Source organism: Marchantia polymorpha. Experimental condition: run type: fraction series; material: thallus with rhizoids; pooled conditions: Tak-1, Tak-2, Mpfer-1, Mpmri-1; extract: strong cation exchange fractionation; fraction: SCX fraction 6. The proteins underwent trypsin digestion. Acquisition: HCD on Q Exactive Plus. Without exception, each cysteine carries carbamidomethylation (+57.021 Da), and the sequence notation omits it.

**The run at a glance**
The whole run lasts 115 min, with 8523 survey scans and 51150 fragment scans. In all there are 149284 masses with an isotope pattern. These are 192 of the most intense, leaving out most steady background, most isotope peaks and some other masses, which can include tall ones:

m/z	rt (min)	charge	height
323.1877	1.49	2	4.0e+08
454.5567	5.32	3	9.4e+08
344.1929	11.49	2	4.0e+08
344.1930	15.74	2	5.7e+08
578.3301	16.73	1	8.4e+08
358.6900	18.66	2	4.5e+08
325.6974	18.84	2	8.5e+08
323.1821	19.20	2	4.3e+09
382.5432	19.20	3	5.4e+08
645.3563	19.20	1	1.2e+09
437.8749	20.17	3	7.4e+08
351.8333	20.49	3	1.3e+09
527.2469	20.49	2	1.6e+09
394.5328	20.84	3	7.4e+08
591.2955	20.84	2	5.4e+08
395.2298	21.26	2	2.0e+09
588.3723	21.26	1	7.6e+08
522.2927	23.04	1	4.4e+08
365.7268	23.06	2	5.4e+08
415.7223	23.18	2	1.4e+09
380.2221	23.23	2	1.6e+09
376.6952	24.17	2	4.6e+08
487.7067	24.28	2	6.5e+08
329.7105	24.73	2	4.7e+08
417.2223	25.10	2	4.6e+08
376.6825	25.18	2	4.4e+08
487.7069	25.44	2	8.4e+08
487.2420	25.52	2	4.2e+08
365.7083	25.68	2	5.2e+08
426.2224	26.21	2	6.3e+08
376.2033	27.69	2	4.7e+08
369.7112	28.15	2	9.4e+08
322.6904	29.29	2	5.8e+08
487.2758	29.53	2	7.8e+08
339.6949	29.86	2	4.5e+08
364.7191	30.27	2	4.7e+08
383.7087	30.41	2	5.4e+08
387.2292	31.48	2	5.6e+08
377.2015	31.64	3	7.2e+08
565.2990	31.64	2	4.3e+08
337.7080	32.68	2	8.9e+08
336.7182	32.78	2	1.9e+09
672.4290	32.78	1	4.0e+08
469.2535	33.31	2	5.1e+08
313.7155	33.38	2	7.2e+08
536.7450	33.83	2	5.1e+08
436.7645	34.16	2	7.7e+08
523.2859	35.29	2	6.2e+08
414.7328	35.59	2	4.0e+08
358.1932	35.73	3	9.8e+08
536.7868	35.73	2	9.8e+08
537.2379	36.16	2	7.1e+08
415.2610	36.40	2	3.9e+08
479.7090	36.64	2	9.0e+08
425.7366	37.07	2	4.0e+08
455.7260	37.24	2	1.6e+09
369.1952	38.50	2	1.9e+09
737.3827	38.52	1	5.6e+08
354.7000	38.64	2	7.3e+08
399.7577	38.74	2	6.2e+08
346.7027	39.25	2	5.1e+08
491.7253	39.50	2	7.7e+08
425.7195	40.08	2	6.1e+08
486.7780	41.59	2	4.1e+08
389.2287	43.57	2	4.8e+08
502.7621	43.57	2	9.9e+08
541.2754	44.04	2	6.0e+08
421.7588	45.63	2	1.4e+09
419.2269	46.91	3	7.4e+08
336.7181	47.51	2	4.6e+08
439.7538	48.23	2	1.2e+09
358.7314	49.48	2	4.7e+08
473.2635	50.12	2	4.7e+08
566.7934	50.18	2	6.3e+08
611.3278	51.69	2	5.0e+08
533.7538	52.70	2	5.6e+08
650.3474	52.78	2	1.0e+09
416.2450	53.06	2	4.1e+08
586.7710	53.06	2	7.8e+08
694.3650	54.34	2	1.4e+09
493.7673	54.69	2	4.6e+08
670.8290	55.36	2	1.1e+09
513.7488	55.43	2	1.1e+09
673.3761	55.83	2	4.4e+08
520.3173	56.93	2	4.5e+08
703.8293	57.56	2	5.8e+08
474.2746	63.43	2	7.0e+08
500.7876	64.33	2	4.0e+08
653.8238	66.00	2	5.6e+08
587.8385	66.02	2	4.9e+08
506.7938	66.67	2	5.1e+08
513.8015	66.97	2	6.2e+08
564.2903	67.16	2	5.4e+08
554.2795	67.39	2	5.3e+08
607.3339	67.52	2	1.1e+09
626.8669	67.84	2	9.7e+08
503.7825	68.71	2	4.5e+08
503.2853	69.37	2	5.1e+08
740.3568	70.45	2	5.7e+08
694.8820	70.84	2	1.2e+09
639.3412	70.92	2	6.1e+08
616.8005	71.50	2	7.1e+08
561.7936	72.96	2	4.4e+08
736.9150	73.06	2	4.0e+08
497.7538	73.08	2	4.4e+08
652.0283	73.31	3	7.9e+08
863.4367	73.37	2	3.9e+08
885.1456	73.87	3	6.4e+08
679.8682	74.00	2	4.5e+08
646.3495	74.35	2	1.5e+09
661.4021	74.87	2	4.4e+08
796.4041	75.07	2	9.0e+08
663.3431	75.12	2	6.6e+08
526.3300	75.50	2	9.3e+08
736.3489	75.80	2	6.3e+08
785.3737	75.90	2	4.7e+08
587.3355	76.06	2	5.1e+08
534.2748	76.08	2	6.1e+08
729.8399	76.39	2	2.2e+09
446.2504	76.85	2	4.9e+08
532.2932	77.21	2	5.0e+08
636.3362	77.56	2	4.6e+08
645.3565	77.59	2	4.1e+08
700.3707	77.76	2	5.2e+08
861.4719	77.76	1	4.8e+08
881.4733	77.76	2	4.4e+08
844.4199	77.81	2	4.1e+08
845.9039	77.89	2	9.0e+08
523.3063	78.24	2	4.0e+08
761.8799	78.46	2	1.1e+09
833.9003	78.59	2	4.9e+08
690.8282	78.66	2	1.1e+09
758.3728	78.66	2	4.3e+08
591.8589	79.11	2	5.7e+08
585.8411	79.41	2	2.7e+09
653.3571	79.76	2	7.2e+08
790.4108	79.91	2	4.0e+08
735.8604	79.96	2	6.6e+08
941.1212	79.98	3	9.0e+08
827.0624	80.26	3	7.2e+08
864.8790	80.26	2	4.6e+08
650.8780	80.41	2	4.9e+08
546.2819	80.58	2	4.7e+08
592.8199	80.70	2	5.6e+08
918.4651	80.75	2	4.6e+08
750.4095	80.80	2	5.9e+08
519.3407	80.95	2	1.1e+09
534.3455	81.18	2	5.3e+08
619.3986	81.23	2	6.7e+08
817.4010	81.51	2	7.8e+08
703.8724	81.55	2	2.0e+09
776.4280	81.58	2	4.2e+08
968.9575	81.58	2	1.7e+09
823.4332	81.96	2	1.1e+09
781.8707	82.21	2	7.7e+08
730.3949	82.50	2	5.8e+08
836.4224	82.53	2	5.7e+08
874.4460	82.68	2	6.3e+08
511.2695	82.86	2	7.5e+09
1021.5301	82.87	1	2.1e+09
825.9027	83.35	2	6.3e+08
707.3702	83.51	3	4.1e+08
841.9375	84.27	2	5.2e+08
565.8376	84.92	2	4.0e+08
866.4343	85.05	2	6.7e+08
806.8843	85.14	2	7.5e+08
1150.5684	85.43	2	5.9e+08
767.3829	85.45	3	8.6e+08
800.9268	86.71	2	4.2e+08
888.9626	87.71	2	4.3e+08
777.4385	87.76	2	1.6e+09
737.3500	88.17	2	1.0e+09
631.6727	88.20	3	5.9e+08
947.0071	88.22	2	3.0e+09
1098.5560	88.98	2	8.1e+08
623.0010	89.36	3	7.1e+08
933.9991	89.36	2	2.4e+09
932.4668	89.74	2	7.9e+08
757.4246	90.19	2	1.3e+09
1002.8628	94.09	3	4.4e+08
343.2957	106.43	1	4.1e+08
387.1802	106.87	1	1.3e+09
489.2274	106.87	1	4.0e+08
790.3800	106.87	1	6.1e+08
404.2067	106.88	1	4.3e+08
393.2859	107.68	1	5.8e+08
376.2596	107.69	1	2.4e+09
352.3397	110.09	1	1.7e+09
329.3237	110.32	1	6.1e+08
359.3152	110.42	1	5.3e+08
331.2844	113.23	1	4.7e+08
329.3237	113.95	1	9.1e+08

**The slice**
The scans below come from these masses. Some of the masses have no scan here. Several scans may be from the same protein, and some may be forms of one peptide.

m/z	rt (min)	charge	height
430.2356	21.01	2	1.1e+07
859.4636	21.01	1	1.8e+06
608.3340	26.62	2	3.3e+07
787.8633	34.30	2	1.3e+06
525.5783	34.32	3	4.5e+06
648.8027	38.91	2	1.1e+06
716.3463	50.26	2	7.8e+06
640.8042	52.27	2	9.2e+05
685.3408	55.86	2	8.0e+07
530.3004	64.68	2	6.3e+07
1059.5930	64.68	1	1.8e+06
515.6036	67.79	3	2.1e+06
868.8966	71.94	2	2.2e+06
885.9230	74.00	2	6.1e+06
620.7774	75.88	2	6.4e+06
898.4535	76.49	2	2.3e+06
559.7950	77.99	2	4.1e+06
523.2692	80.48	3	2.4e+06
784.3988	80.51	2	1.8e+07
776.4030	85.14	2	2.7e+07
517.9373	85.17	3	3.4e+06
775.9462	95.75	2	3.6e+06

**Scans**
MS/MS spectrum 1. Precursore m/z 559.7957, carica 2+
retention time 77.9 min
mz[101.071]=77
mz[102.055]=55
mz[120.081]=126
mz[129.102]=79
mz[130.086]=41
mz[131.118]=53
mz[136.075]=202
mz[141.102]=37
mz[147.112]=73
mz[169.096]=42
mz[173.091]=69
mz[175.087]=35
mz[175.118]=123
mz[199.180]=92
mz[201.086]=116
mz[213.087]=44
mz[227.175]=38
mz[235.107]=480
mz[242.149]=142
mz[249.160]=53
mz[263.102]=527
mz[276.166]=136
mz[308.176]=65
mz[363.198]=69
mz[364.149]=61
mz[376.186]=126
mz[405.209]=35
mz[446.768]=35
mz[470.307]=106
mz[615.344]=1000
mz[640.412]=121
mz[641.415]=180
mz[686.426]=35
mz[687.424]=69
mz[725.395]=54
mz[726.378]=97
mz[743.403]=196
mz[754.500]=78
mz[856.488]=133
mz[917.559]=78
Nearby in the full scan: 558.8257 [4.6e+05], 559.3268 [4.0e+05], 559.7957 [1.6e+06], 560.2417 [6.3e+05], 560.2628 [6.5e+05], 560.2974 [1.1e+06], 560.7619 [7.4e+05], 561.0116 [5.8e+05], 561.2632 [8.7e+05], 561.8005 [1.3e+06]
ID: DFLQPLETR [99%]
Protein: BHLH domain-containing protein (AXG93_1154s2110, A0A176WTB0)
Fragment annotation: 175.12 [y1+], 276.17 [y2+], 405.21 [y3+], 615.34 [y5+], 308.18 [y5++], 743.40 [y6+], 856.49 [y7+], 263.10 [b2+], 376.19 [b3+], 725.40 [y6-H2O+], 726.38 [y6-NH3+], 363.20 [y6-H2O++], 235.11 [a2+], 242.15 [internal-LQ], 101.07 [imm Q], 102.06 [imm E], 120.08 [imm F]

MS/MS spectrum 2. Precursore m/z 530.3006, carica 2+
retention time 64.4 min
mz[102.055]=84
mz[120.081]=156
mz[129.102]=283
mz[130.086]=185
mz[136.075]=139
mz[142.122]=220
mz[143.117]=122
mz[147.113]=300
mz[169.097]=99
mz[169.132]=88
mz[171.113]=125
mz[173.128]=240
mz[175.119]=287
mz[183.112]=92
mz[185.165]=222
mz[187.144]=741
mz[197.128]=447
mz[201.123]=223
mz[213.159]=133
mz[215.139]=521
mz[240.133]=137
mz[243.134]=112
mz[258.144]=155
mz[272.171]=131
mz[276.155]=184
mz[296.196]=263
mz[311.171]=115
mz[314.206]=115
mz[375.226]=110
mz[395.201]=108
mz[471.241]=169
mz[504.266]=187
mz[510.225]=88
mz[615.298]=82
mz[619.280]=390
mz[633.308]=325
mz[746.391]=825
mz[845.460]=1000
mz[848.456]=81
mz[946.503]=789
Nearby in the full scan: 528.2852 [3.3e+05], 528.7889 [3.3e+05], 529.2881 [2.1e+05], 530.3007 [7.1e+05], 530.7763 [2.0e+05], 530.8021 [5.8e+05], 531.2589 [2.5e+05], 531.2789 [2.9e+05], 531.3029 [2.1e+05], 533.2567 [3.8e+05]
ID: ITVLEEVEK [99%]
Protein: Small ribosomal subunit protein uS5 (AXG93_1390s1030, A0A176W7S6)
Fragment annotation: 147.11 [y1+], 276.16 [y2+], 375.23 [y3+], 504.27 [y4+], 633.31 [y5+], 746.39 [y6+], 845.46 [y7+], 946.50 [y8+], 215.14 [b2+], 314.21 [b3+], 129.10 [y1-H2O+], 130.09 [y1-NH3+], 258.14 [y2-H2O+], 615.30 [y5-H2O+], 197.13 [b2-H2O+], 296.20 [b3-H2O+], 187.14 [a2+], 173.13 [internal-TV-CO], 183.11 [internal-TV-H2O], 185.17 [internal-VL-CO], 201.12 [internal-TV], 213.16 [internal-VL], 243.13 [internal-LE], 471.24 [internal-VLEE], 102.06 [imm E]

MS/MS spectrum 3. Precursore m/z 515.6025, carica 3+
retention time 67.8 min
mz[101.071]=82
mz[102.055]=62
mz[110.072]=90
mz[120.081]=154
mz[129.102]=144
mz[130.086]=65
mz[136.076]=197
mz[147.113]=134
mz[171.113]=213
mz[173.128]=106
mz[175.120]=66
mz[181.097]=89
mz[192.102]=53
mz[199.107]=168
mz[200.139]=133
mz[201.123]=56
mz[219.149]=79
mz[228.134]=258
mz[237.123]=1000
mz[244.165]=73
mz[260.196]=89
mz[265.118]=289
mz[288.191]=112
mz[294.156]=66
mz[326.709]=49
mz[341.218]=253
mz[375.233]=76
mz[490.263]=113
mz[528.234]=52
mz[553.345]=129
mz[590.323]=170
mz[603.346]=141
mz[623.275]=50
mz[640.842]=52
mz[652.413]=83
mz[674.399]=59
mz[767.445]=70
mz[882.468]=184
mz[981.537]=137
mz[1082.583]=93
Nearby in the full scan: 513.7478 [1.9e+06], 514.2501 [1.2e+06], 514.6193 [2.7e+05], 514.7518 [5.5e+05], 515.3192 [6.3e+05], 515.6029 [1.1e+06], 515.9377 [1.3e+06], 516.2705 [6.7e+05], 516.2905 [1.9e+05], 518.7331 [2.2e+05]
ID: TYTPTVDDVGHVLK [99%]
Protein: poly(A)-specific ribonuclease (AXG93_773s1260, A0A176W9X4)
Fragment annotation: 147.11 [y1+], 260.20 [y2+], 553.35 [y5+], 652.41 [y6+], 326.71 [y6++], 767.45 [y7+], 882.47 [y8+], 981.54 [y9+], 1082.58 [y10+], 590.32 [y11++], 640.84 [y12++], 265.12 [b2+], 129.10 [y1-H2O+], 130.09 [y1-NH3+], 237.12 [a2+], 171.11 [internal-TP-CO], 173.13 [internal-TV-CO], 181.10 [internal-TP-H2O], 199.11 [internal-TP], 201.12 [internal-TV], 294.16 [internal-VGH], 110.07 [imm H], 136.08 [imm Y]

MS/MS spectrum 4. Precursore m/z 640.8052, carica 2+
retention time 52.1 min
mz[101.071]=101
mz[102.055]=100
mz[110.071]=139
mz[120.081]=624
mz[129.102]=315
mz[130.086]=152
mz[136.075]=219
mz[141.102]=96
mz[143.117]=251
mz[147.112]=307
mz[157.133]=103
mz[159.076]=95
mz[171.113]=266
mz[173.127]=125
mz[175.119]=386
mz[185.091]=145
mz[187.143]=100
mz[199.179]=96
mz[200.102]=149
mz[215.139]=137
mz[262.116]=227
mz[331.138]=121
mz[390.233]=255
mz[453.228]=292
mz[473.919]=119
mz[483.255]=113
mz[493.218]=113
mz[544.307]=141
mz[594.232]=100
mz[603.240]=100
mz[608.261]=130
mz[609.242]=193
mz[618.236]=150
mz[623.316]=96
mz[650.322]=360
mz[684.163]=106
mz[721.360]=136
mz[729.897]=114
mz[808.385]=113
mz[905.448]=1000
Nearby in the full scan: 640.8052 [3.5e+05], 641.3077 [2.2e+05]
ID: GGFNPSAGSMVTR [99%]
Protein: BHLH domain-containing protein (AXG93_1154s2110, A0A176WTB0)
Fragment annotation: 175.12 [y1+], 650.32 [y6+], 721.36 [y7+], 808.39 [y8+], 905.45 [y9+], 453.23 [y9++], 262.12 [b3+], 120.08 [imm F]

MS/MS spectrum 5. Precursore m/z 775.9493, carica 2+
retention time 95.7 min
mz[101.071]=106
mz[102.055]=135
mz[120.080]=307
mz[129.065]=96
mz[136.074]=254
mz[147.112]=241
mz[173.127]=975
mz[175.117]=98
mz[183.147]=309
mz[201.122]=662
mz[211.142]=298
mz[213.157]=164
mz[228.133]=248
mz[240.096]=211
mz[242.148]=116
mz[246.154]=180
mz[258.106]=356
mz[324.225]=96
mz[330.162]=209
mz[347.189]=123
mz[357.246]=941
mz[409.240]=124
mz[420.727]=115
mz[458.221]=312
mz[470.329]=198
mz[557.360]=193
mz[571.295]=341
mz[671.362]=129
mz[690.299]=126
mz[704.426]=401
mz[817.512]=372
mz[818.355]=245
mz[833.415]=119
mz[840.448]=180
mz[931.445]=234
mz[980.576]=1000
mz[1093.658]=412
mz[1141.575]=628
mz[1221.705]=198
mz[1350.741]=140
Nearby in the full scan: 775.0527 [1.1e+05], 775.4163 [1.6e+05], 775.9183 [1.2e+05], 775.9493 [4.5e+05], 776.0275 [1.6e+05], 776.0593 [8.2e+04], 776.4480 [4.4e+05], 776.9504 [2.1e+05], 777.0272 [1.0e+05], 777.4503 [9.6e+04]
ID: SLEQIYLFSLPIK [90%]
Protein: Small ribosomal subunit protein uS5 (AXG93_1390s1030, A0A176W7S6)
Fragment annotation: 147.11 [y1+], 357.25 [y3+], 470.33 [y4+], 557.36 [y5+], 704.43 [y6+], 817.51 [y7+], 980.58 [y8+], 1093.66 [y9+], 1221.71 [y10+], 1350.74 [y11+], 201.12 [b2+], 330.16 [b3+], 458.22 [b4+], 173.13 [a2+], 183.15 [internal-LP-CO], 211.14 [internal-LP], 240.10 [internal-EQ-H2O], 242.15 [internal-QI], 258.11 [internal-EQ], 324.23 [internal-LPI], 101.07 [imm Q], 102.06 [imm E], 120.08 [imm F], 136.07 [imm Y]

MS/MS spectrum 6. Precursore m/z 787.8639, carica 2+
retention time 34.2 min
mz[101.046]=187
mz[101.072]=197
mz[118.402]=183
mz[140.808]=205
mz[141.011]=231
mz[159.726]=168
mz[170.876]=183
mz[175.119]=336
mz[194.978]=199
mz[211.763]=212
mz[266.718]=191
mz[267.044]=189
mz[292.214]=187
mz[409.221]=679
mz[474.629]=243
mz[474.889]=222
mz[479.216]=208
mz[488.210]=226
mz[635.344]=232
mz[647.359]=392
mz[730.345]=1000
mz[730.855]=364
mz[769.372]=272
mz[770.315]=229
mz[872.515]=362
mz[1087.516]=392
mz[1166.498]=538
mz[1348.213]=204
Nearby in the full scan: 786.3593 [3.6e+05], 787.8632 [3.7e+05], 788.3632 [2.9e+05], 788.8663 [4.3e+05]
ID: DSERPSQPPGDSFR [90%]
Protein: RRM domain-containing protein (AXG93_3415s1200, A0A176WEC9)
Fragment annotation: 175.12 [y1+], 409.22 [y3+], 1087.52 [y10+], 730.35 [y13++], 488.21 [b4+], 1166.50 [b11+], 101.07 [imm Q]

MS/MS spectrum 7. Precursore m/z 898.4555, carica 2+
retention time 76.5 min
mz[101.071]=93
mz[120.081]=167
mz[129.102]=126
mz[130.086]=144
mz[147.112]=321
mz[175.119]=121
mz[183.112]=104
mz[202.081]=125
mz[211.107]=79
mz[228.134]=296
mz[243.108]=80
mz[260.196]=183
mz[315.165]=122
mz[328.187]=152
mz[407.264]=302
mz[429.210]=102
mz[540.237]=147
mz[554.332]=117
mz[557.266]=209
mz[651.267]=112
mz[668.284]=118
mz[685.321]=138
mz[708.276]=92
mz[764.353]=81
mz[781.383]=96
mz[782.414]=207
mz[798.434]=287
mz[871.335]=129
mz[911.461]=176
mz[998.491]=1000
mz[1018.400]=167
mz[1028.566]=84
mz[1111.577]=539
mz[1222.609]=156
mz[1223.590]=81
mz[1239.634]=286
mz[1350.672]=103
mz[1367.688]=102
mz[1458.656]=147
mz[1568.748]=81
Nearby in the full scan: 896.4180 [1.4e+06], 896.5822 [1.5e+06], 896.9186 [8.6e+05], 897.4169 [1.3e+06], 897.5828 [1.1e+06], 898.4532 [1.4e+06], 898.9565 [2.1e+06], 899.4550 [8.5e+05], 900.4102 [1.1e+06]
ID: LNSNQQISENNFFIK [99%]
Protein: Translocon at the inner envelope membrane of chloroplasts 214 (ORF464, A0A2Z6DT97)
Fragment annotation: 147.11 [y1+], 260.20 [y2+], 407.26 [y3+], 554.33 [y4+], 782.41 [y6+], 911.46 [y7+], 998.49 [y8+], 1111.58 [y9+], 1239.63 [y10+], 1367.69 [y11+], 228.13 [b2+], 315.17 [b3+], 429.21 [b4+], 557.27 [b5+], 685.32 [b6+], 129.10 [y1-H2O+], 130.09 [y1-NH3+], 1222.61 [y10-NH3+], 1350.67 [y11-NH3+], 211.11 [b2-NH3+], 540.24 [b5-NH3+], 781.38 [b7-NH3+], 202.08 [internal-NS], 243.11 [internal-NQ], 101.07 [imm Q], 120.08 [imm F]

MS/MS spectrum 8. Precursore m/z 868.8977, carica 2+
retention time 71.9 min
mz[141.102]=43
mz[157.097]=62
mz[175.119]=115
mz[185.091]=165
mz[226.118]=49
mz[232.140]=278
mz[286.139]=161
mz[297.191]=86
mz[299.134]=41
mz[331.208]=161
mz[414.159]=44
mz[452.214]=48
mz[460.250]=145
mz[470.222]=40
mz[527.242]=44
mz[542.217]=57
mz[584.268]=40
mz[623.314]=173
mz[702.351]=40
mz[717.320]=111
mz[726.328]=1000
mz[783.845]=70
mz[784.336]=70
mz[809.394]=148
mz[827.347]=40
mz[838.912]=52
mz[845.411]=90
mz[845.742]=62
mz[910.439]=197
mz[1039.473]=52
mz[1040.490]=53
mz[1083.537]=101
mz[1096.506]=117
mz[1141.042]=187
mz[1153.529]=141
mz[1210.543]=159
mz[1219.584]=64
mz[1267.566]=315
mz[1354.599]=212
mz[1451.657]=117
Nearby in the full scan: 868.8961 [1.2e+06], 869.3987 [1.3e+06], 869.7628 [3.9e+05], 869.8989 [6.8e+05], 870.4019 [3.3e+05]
ID: IGDPSGGGGETWYEVGR [99%]
Protein: poly(A)-specific ribonuclease (AXG93_773s1260, A0A176W9X4)
Fragment annotation: 175.12 [y1+], 232.14 [y2+], 331.21 [y3+], 460.25 [y4+], 623.31 [y5+], 809.39 [y6+], 910.44 [y7+], 1039.47 [y8+], 1096.51 [y9+], 1153.53 [y10+], 1210.54 [y11+], 1267.57 [y12+], 1354.60 [y13+], 1451.66 [y14+], 726.33 [y14++], 783.85 [y15++], 286.14 [b3+], 470.22 [b5+], 527.24 [b6+], 584.27 [b7+], 827.35 [b10+], 717.32 [y14-H2O++], 452.21 [b5-H2O+], 157.10 [internal-VG], 185.09 [internal-PS], 299.13 [internal-PSGG]

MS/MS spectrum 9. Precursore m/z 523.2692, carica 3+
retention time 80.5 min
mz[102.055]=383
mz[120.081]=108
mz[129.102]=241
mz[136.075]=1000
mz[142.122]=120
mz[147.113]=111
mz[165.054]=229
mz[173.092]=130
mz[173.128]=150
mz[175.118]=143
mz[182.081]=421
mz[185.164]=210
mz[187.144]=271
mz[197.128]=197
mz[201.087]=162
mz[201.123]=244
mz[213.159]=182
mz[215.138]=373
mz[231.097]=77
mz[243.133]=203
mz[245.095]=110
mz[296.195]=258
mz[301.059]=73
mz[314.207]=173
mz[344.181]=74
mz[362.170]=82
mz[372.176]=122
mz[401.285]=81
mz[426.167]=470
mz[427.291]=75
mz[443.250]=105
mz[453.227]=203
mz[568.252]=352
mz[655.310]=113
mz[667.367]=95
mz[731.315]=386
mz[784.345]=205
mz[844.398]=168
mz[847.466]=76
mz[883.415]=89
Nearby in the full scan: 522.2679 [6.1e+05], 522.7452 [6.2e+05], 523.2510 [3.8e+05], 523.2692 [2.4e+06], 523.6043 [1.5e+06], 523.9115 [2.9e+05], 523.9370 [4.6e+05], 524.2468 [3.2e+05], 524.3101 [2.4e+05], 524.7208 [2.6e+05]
Relative to scan 2, this peptide measures about 508.20 Da heavier. The peaks in common include scan 2's b2+ and b3+. Moved by the same mass: scan 2's y1+ to 655.31 (y5+ here), y2+ to 784.35 (y6+ here), y3+ to 883.42 (y7+ here).
ID: ITVLEEVEKTPM(ox)Y [99%]
Protein: Small ribosomal subunit protein uS5 (AXG93_1390s1030, A0A176W7S6)
Fragment annotation: 182.08 [y1+], 426.17 [y3+], 655.31 [y5+], 784.35 [y6+], 883.42 [y7+], 215.14 [b2+], 314.21 [b3+], 427.29 [b4+], 362.17 [y3-CH4SO+], 197.13 [b2-H2O+], 296.20 [b3-H2O+], 667.37 [b6-H2O+], 187.14 [a2+], 173.13 [internal-TV-CO], 185.16 [internal-VL-CO], 201.12 [internal-TV], 213.16 [internal-VL], 243.13 [internal-LE], 245.10 [internal-PM(ox)], 372.18 [internal-LEE], 443.25 [internal-TVLE], 102.06 [imm E], 136.08 [imm Y]

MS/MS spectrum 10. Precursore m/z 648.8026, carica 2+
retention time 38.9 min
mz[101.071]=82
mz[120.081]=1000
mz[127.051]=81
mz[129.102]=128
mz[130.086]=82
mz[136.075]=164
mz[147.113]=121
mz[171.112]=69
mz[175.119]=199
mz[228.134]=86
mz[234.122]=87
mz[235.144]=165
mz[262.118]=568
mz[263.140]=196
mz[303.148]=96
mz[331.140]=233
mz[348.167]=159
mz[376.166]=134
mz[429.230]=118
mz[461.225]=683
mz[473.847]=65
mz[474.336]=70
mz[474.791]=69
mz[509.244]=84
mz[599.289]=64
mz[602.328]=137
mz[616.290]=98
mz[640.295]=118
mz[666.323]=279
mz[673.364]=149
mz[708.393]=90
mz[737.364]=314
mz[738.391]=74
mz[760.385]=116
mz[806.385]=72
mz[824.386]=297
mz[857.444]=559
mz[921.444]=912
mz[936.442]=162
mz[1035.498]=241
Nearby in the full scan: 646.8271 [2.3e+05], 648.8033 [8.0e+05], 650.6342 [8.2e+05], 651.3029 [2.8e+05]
Against scan 4, the neutral mass is about 15.99 Da heavier. The peaks in common include scan 4's b3+ and y1+. Shifted by that mass, divided by the ion's charge: that scan's y6+ to 666.32, y7+ to 737.36, y8+ to 824.39, y9+ to 921.44, y9++ to 461.23.
ID: GGFNPSAGSM(ox)VTR [99%]
Protein: BHLH domain-containing protein (AXG93_1154s2110, A0A176WTB0)
Fragment annotation: 175.12 [y1+], 666.32 [y6+], 737.36 [y7+], 824.39 [y8+], 921.44 [y9+], 461.23 [y9++], 1035.50 [y10+], 262.12 [b3+], 376.17 [b4+], 602.33 [y6-CH4SO+], 673.36 [y7-CH4SO+], 806.39 [y8-H2O+], 857.44 [y9-CH4SO+], 429.23 [y9-CH4SO++], 509.24 [y10-H2O++], 234.12 [a3+], 348.17 [a4+], 640.30 [prec-NH3++], 120.08 [imm F]

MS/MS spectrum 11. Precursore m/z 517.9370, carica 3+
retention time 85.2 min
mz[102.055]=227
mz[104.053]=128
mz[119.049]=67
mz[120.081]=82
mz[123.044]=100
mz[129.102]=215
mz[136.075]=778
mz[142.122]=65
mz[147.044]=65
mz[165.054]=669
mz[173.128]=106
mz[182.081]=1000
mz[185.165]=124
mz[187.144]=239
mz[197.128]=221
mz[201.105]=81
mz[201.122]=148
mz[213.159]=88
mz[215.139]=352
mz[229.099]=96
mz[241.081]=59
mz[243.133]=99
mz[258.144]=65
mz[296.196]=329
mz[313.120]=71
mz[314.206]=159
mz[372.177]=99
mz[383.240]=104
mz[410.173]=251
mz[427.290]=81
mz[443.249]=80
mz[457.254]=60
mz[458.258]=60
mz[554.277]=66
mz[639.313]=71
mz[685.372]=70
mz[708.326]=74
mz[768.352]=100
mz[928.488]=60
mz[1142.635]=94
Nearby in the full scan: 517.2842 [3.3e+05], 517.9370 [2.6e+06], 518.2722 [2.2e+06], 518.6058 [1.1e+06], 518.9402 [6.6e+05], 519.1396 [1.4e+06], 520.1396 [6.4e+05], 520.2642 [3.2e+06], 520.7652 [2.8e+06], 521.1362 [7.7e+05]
Against scan 9, the neutral mass is about 16.00 Da lighter. Shared peaks include that scan's b2+, b3+, b4+ and y1+. Moved by the same mass: that scan's y3+ to 410.17, y5+ to 639.31, y6+ to 768.35.
ID: ITVLEEVEKTPMY [99%]
Protein: Small ribosomal subunit protein uS5 (AXG93_1390s1030, A0A176W7S6)
Fragment annotation: 182.08 [y1+], 313.12 [y2+], 410.17 [y3+], 639.31 [y5+], 768.35 [y6+], 215.14 [b2+], 314.21 [b3+], 427.29 [b4+], 685.37 [b6+], 1142.64 [b10+], 197.13 [b2-H2O+], 296.20 [b3-H2O+], 187.14 [a2+], 173.13 [internal-TV-CO], 185.17 [internal-VL-CO], 201.11 [internal-PM-CO], 201.12 [internal-TV], 213.16 [internal-VL], 229.10 [internal-PM], 243.13 [internal-LE], 258.14 [internal-EK], 372.18 [internal-LEE], 443.25 [internal-TVLE], 458.26 [internal-VEKT], 102.06 [imm E], 104.05 [imm M], 136.08 [imm Y]

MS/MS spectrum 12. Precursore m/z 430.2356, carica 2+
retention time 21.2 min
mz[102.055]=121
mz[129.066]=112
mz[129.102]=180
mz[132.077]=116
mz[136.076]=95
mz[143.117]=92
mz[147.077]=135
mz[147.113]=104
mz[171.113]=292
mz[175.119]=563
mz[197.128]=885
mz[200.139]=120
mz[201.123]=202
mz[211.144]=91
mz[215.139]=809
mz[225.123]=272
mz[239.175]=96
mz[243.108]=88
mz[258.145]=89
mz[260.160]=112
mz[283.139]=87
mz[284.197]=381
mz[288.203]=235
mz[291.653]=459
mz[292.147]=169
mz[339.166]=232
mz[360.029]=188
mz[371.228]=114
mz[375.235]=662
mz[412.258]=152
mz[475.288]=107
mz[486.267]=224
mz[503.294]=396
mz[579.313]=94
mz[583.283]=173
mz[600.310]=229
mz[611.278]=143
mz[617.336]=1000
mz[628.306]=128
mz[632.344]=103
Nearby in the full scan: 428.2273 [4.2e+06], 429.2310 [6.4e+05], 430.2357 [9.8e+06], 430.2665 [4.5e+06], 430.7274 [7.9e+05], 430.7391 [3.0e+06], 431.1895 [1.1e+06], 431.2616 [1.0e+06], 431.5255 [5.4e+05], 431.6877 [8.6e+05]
ID: ELNQSIR [95%]
Protein: Translocon at the inner envelope membrane of chloroplasts 214 (ORF464, A0A2Z6DT97)
Fragment annotation: 175.12 [y1+], 288.20 [y2+], 375.24 [y3+], 503.29 [y4+], 617.34 [y5+], 486.27 [y4-NH3+], 600.31 [y5-NH3+], 225.12 [b2-H2O+], 339.17 [b3-H2O+], 102.06 [a1+], 215.14 [a2+], 201.12 [internal-SI], 243.11 [internal-NQ]

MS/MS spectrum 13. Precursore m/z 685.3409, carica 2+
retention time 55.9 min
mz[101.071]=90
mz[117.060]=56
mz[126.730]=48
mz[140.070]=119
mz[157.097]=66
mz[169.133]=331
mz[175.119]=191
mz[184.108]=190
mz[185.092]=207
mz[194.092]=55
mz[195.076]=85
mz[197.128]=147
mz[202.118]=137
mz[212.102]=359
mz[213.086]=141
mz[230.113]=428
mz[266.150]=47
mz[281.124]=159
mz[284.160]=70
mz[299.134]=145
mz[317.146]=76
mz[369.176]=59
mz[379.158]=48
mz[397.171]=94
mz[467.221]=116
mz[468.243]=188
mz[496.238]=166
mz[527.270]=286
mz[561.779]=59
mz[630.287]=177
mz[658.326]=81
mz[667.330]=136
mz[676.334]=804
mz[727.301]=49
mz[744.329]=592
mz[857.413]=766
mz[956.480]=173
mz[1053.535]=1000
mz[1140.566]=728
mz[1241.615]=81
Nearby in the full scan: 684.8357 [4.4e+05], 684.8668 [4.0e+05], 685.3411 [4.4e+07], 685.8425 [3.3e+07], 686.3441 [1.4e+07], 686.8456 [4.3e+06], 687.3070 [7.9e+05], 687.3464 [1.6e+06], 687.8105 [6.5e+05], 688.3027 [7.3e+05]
ID: QTSPVINYYER [99%]
Protein: adenylate kinase (AXG93_154s1900, A0A176VLT9)
Fragment annotation: 175.12 [y1+], 467.22 [y3+], 630.29 [y4+], 744.33 [y5+], 857.41 [y6+], 956.48 [y7+], 1053.54 [y8+], 527.27 [y8++], 1140.57 [y9+], 1241.62 [y10+], 230.11 [b2+], 317.15 [b3+], 727.30 [y5-NH3+], 561.78 [y9-H2O++], 212.10 [b2-H2O+], 213.09 [b2-NH3+], 299.13 [b3-H2O+], 397.17 [b4-NH3+], 496.24 [b5-NH3+], 101.07 [a1+], 202.12 [a2+], 676.33 [prec-H2O++], 157.10 [internal-SP-CO], 169.13 [internal-PV-CO], 185.09 [internal-SP], 197.13 [internal-PV], 266.15 [internal-SPV-H2O], 284.16 [internal-SPV]

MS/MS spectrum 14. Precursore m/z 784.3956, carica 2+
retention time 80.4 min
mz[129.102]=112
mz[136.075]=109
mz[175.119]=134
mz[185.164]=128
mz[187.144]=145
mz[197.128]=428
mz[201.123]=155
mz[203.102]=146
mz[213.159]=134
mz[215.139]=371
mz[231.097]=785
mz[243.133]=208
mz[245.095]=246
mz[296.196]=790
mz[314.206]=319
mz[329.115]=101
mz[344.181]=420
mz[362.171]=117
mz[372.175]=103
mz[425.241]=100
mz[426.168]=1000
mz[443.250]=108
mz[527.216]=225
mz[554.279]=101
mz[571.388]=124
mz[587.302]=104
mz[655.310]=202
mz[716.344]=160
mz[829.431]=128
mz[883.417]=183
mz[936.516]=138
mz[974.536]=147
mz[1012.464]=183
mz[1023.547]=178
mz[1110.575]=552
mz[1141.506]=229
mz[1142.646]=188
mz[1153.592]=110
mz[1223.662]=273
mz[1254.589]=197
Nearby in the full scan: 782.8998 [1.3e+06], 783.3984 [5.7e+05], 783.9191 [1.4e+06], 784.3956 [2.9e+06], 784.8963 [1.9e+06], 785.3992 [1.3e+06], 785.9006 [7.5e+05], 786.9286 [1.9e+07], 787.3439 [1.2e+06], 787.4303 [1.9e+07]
Same neutral mass as scan 9, at another charge and at about the same time. Shared peaks include that scan's b2+, b3+, y3+, y5+ and y7+.
ID: ITVLEEVEKTPM(ox)Y [90%]
Protein: Small ribosomal subunit protein uS5 (AXG93_1390s1030, A0A176W7S6)
Fragment annotation: 329.12 [y2+], 426.17 [y3+], 527.22 [y4+], 655.31 [y5+], 883.42 [y7+], 1012.46 [y8+], 1141.51 [y9+], 1254.59 [y10+], 215.14 [b2+], 314.21 [b3+], 362.17 [y3-CH4SO+], 197.13 [b2-H2O+], 296.20 [b3-H2O+], 187.14 [a2+], 185.16 [internal-VL-CO], 201.12 [internal-TV], 213.16 [internal-VL], 243.13 [internal-LE], 245.10 [internal-PM(ox)], 372.18 [internal-LEE], 443.25 [internal-TVLE], 136.08 [imm Y]
Likely interfering peptide: TEIISSSYDAVIIR [z=2] - 175.12 [y1+], 231.10 [b2+], 344.18 [b3+], 571.39 [y5+], 936.52 [y8+], 1023.55 [y9+], 1110.58 [y10+], 1223.66 [y11+]

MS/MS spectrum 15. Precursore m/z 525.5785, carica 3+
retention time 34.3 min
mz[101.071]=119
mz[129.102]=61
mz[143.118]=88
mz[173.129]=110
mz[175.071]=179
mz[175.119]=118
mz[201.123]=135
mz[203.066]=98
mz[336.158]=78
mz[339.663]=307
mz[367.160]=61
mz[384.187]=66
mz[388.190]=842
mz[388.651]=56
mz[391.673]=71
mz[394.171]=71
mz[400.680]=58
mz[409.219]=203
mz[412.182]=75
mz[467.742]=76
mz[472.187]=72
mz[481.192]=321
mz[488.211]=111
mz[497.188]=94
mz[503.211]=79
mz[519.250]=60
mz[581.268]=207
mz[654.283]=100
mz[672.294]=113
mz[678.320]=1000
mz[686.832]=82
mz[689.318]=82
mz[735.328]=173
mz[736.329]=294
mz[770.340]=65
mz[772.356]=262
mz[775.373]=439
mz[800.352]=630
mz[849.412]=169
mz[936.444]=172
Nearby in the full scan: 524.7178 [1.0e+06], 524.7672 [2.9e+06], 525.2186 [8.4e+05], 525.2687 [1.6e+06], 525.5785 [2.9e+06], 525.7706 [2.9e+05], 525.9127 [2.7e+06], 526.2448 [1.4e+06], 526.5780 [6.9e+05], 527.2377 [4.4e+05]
The same neutral mass as scan 6, in a different charge state and at about the same time. Recurring here: that scan's b4+, y1+ and y3+.
ID: DSERPSQPPGDSFR [99%]
Protein: RRM domain-containing protein (AXG93_3415s1200, A0A176WEC9)
Fragment annotation: 175.12 [y1+], 409.22 [y3+], 581.27 [y5+], 678.32 [y6+], 339.66 [y6++], 775.37 [y7+], 388.19 [y7++], 686.83 [y12++], 203.07 [b2+], 488.21 [b4+], 672.29 [b6+], 800.35 [b7+], 400.68 [b7++], 654.28 [b6-H2O+], 391.67 [b7-H2O++], 175.07 [a2+], 772.36 [a7+], 367.16 [internal-PPGD], 101.07 [imm Q]

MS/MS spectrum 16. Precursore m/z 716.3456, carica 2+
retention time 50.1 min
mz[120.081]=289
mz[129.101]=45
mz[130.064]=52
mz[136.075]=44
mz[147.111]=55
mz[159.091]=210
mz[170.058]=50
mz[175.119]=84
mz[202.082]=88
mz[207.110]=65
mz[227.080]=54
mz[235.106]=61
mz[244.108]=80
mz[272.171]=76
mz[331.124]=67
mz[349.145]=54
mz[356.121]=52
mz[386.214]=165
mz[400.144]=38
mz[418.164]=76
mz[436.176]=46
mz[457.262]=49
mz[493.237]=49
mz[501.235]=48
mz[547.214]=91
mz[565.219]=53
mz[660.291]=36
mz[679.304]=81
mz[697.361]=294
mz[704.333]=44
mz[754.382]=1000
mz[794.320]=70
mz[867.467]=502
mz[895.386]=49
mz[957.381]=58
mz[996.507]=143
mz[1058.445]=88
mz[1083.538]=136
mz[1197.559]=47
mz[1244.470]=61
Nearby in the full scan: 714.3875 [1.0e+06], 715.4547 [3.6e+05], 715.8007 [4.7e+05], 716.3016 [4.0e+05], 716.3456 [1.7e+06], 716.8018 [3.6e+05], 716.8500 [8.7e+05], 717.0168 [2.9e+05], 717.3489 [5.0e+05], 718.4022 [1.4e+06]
ID: FSNSEIGPVDNPR [99%]
Protein: RRM domain-containing protein (AXG93_3415s1200, A0A176WEC9)
Fragment annotation: 175.12 [y1+], 272.17 [y2+], 386.21 [y3+], 501.24 [y4+], 697.36 [y6+], 754.38 [y7+], 867.47 [y8+], 996.51 [y9+], 1083.54 [y10+], 235.11 [b2+], 349.15 [b3+], 436.18 [b4+], 565.22 [b5+], 418.16 [b4-H2O+], 547.21 [b5-H2O+], 660.29 [b6-H2O+], 207.11 [a2+], 202.08 [internal-SN], 331.12 [internal-NSE], 120.08 [imm F]

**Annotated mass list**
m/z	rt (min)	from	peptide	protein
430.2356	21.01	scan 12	ELNQSIR	ORF464
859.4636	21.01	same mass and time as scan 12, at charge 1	ELNQSIR	ORF464
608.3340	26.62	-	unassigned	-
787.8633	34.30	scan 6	DSERPSQPPGDSFR	RRM domain-containing protein (A0A176WEC9)
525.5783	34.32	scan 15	DSERPSQPPGDSFR	RRM domain-containing protein (A0A176WEC9)
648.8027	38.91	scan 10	GGFNPSAGSM(ox)VTR	BHLH domain-containing protein (A0A176WTB0)
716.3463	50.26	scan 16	FSNSEIGPVDNPR	RRM domain-containing protein (A0A176WEC9)
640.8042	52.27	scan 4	GGFNPSAGSMVTR	BHLH domain-containing protein (A0A176WTB0)
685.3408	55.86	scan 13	QTSPVINYYER	adenylate kinase (A0A176VLT9)
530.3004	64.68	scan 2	ITVLEEVEK	Small ribosomal subunit protein uS5 (A0A176W7S6)
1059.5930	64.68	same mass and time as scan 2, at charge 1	ITVLEEVEK	Small ribosomal subunit protein uS5 (A0A176W7S6)
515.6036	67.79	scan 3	TYTPTVDDVGHVLK	poly(A)-specific ribonuclease (A0A176W9X4)
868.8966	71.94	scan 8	IGDPSGGGGETWYEVGR	poly(A)-specific ribonuclease (A0A176W9X4)
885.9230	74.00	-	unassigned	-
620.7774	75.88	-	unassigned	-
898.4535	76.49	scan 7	LNSNQQISENNFFIK	ORF464
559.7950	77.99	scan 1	DFLQPLETR	BHLH domain-containing protein (A0A176WTB0)
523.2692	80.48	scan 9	ITVLEEVEKTPM(ox)Y	Small ribosomal subunit protein uS5 (A0A176W7S6)
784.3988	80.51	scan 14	ITVLEEVEKTPM(ox)Y	Small ribosomal subunit protein uS5 (A0A176W7S6)
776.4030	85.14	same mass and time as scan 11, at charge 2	ITVLEEVEKTPMY	Small ribosomal subunit protein uS5 (A0A176W7S6)
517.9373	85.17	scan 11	ITVLEEVEKTPMY	Small ribosomal subunit protein uS5 (A0A176W7S6)
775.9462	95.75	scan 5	SLEQIYLFSLPIK	Small ribosomal subunit protein uS5 (A0A176W7S6)

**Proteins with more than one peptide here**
- Scans 1, 4 and 10: 2 peptides of BHLH domain-containing protein (AXG93_1154s2110, A0A176WTB0). These scans cover residues 133-141 and 227-239 of its 850 residues.
- Scans 2, 5, 9, 11 and 14: 3 peptides of Small ribosomal subunit protein uS5 (AXG93_1390s1030, A0A176W7S6). These scans cover residues 66-78 and 549-561 of its 561 residues.
- Scans 3 and 8: 2 peptides of poly(A)-specific ribonuclease (AXG93_773s1260, A0A176W9X4). These scans cover residues 238-254 and 257-270 of its 695 residues.
- Scans 6, 15 and 16: 2 peptides of RRM domain-containing protein (AXG93_3415s1200, A0A176WEC9). These scans cover residues 277-290 and 390-402 of its 1251 residues.
- Scans 7 and 12: 2 peptides of Translocon at the inner envelope membrane of chloroplasts 214 (ORF464, A0A2Z6DT97). These scans cover residues 105-119 and 246-252 of its 464 residues.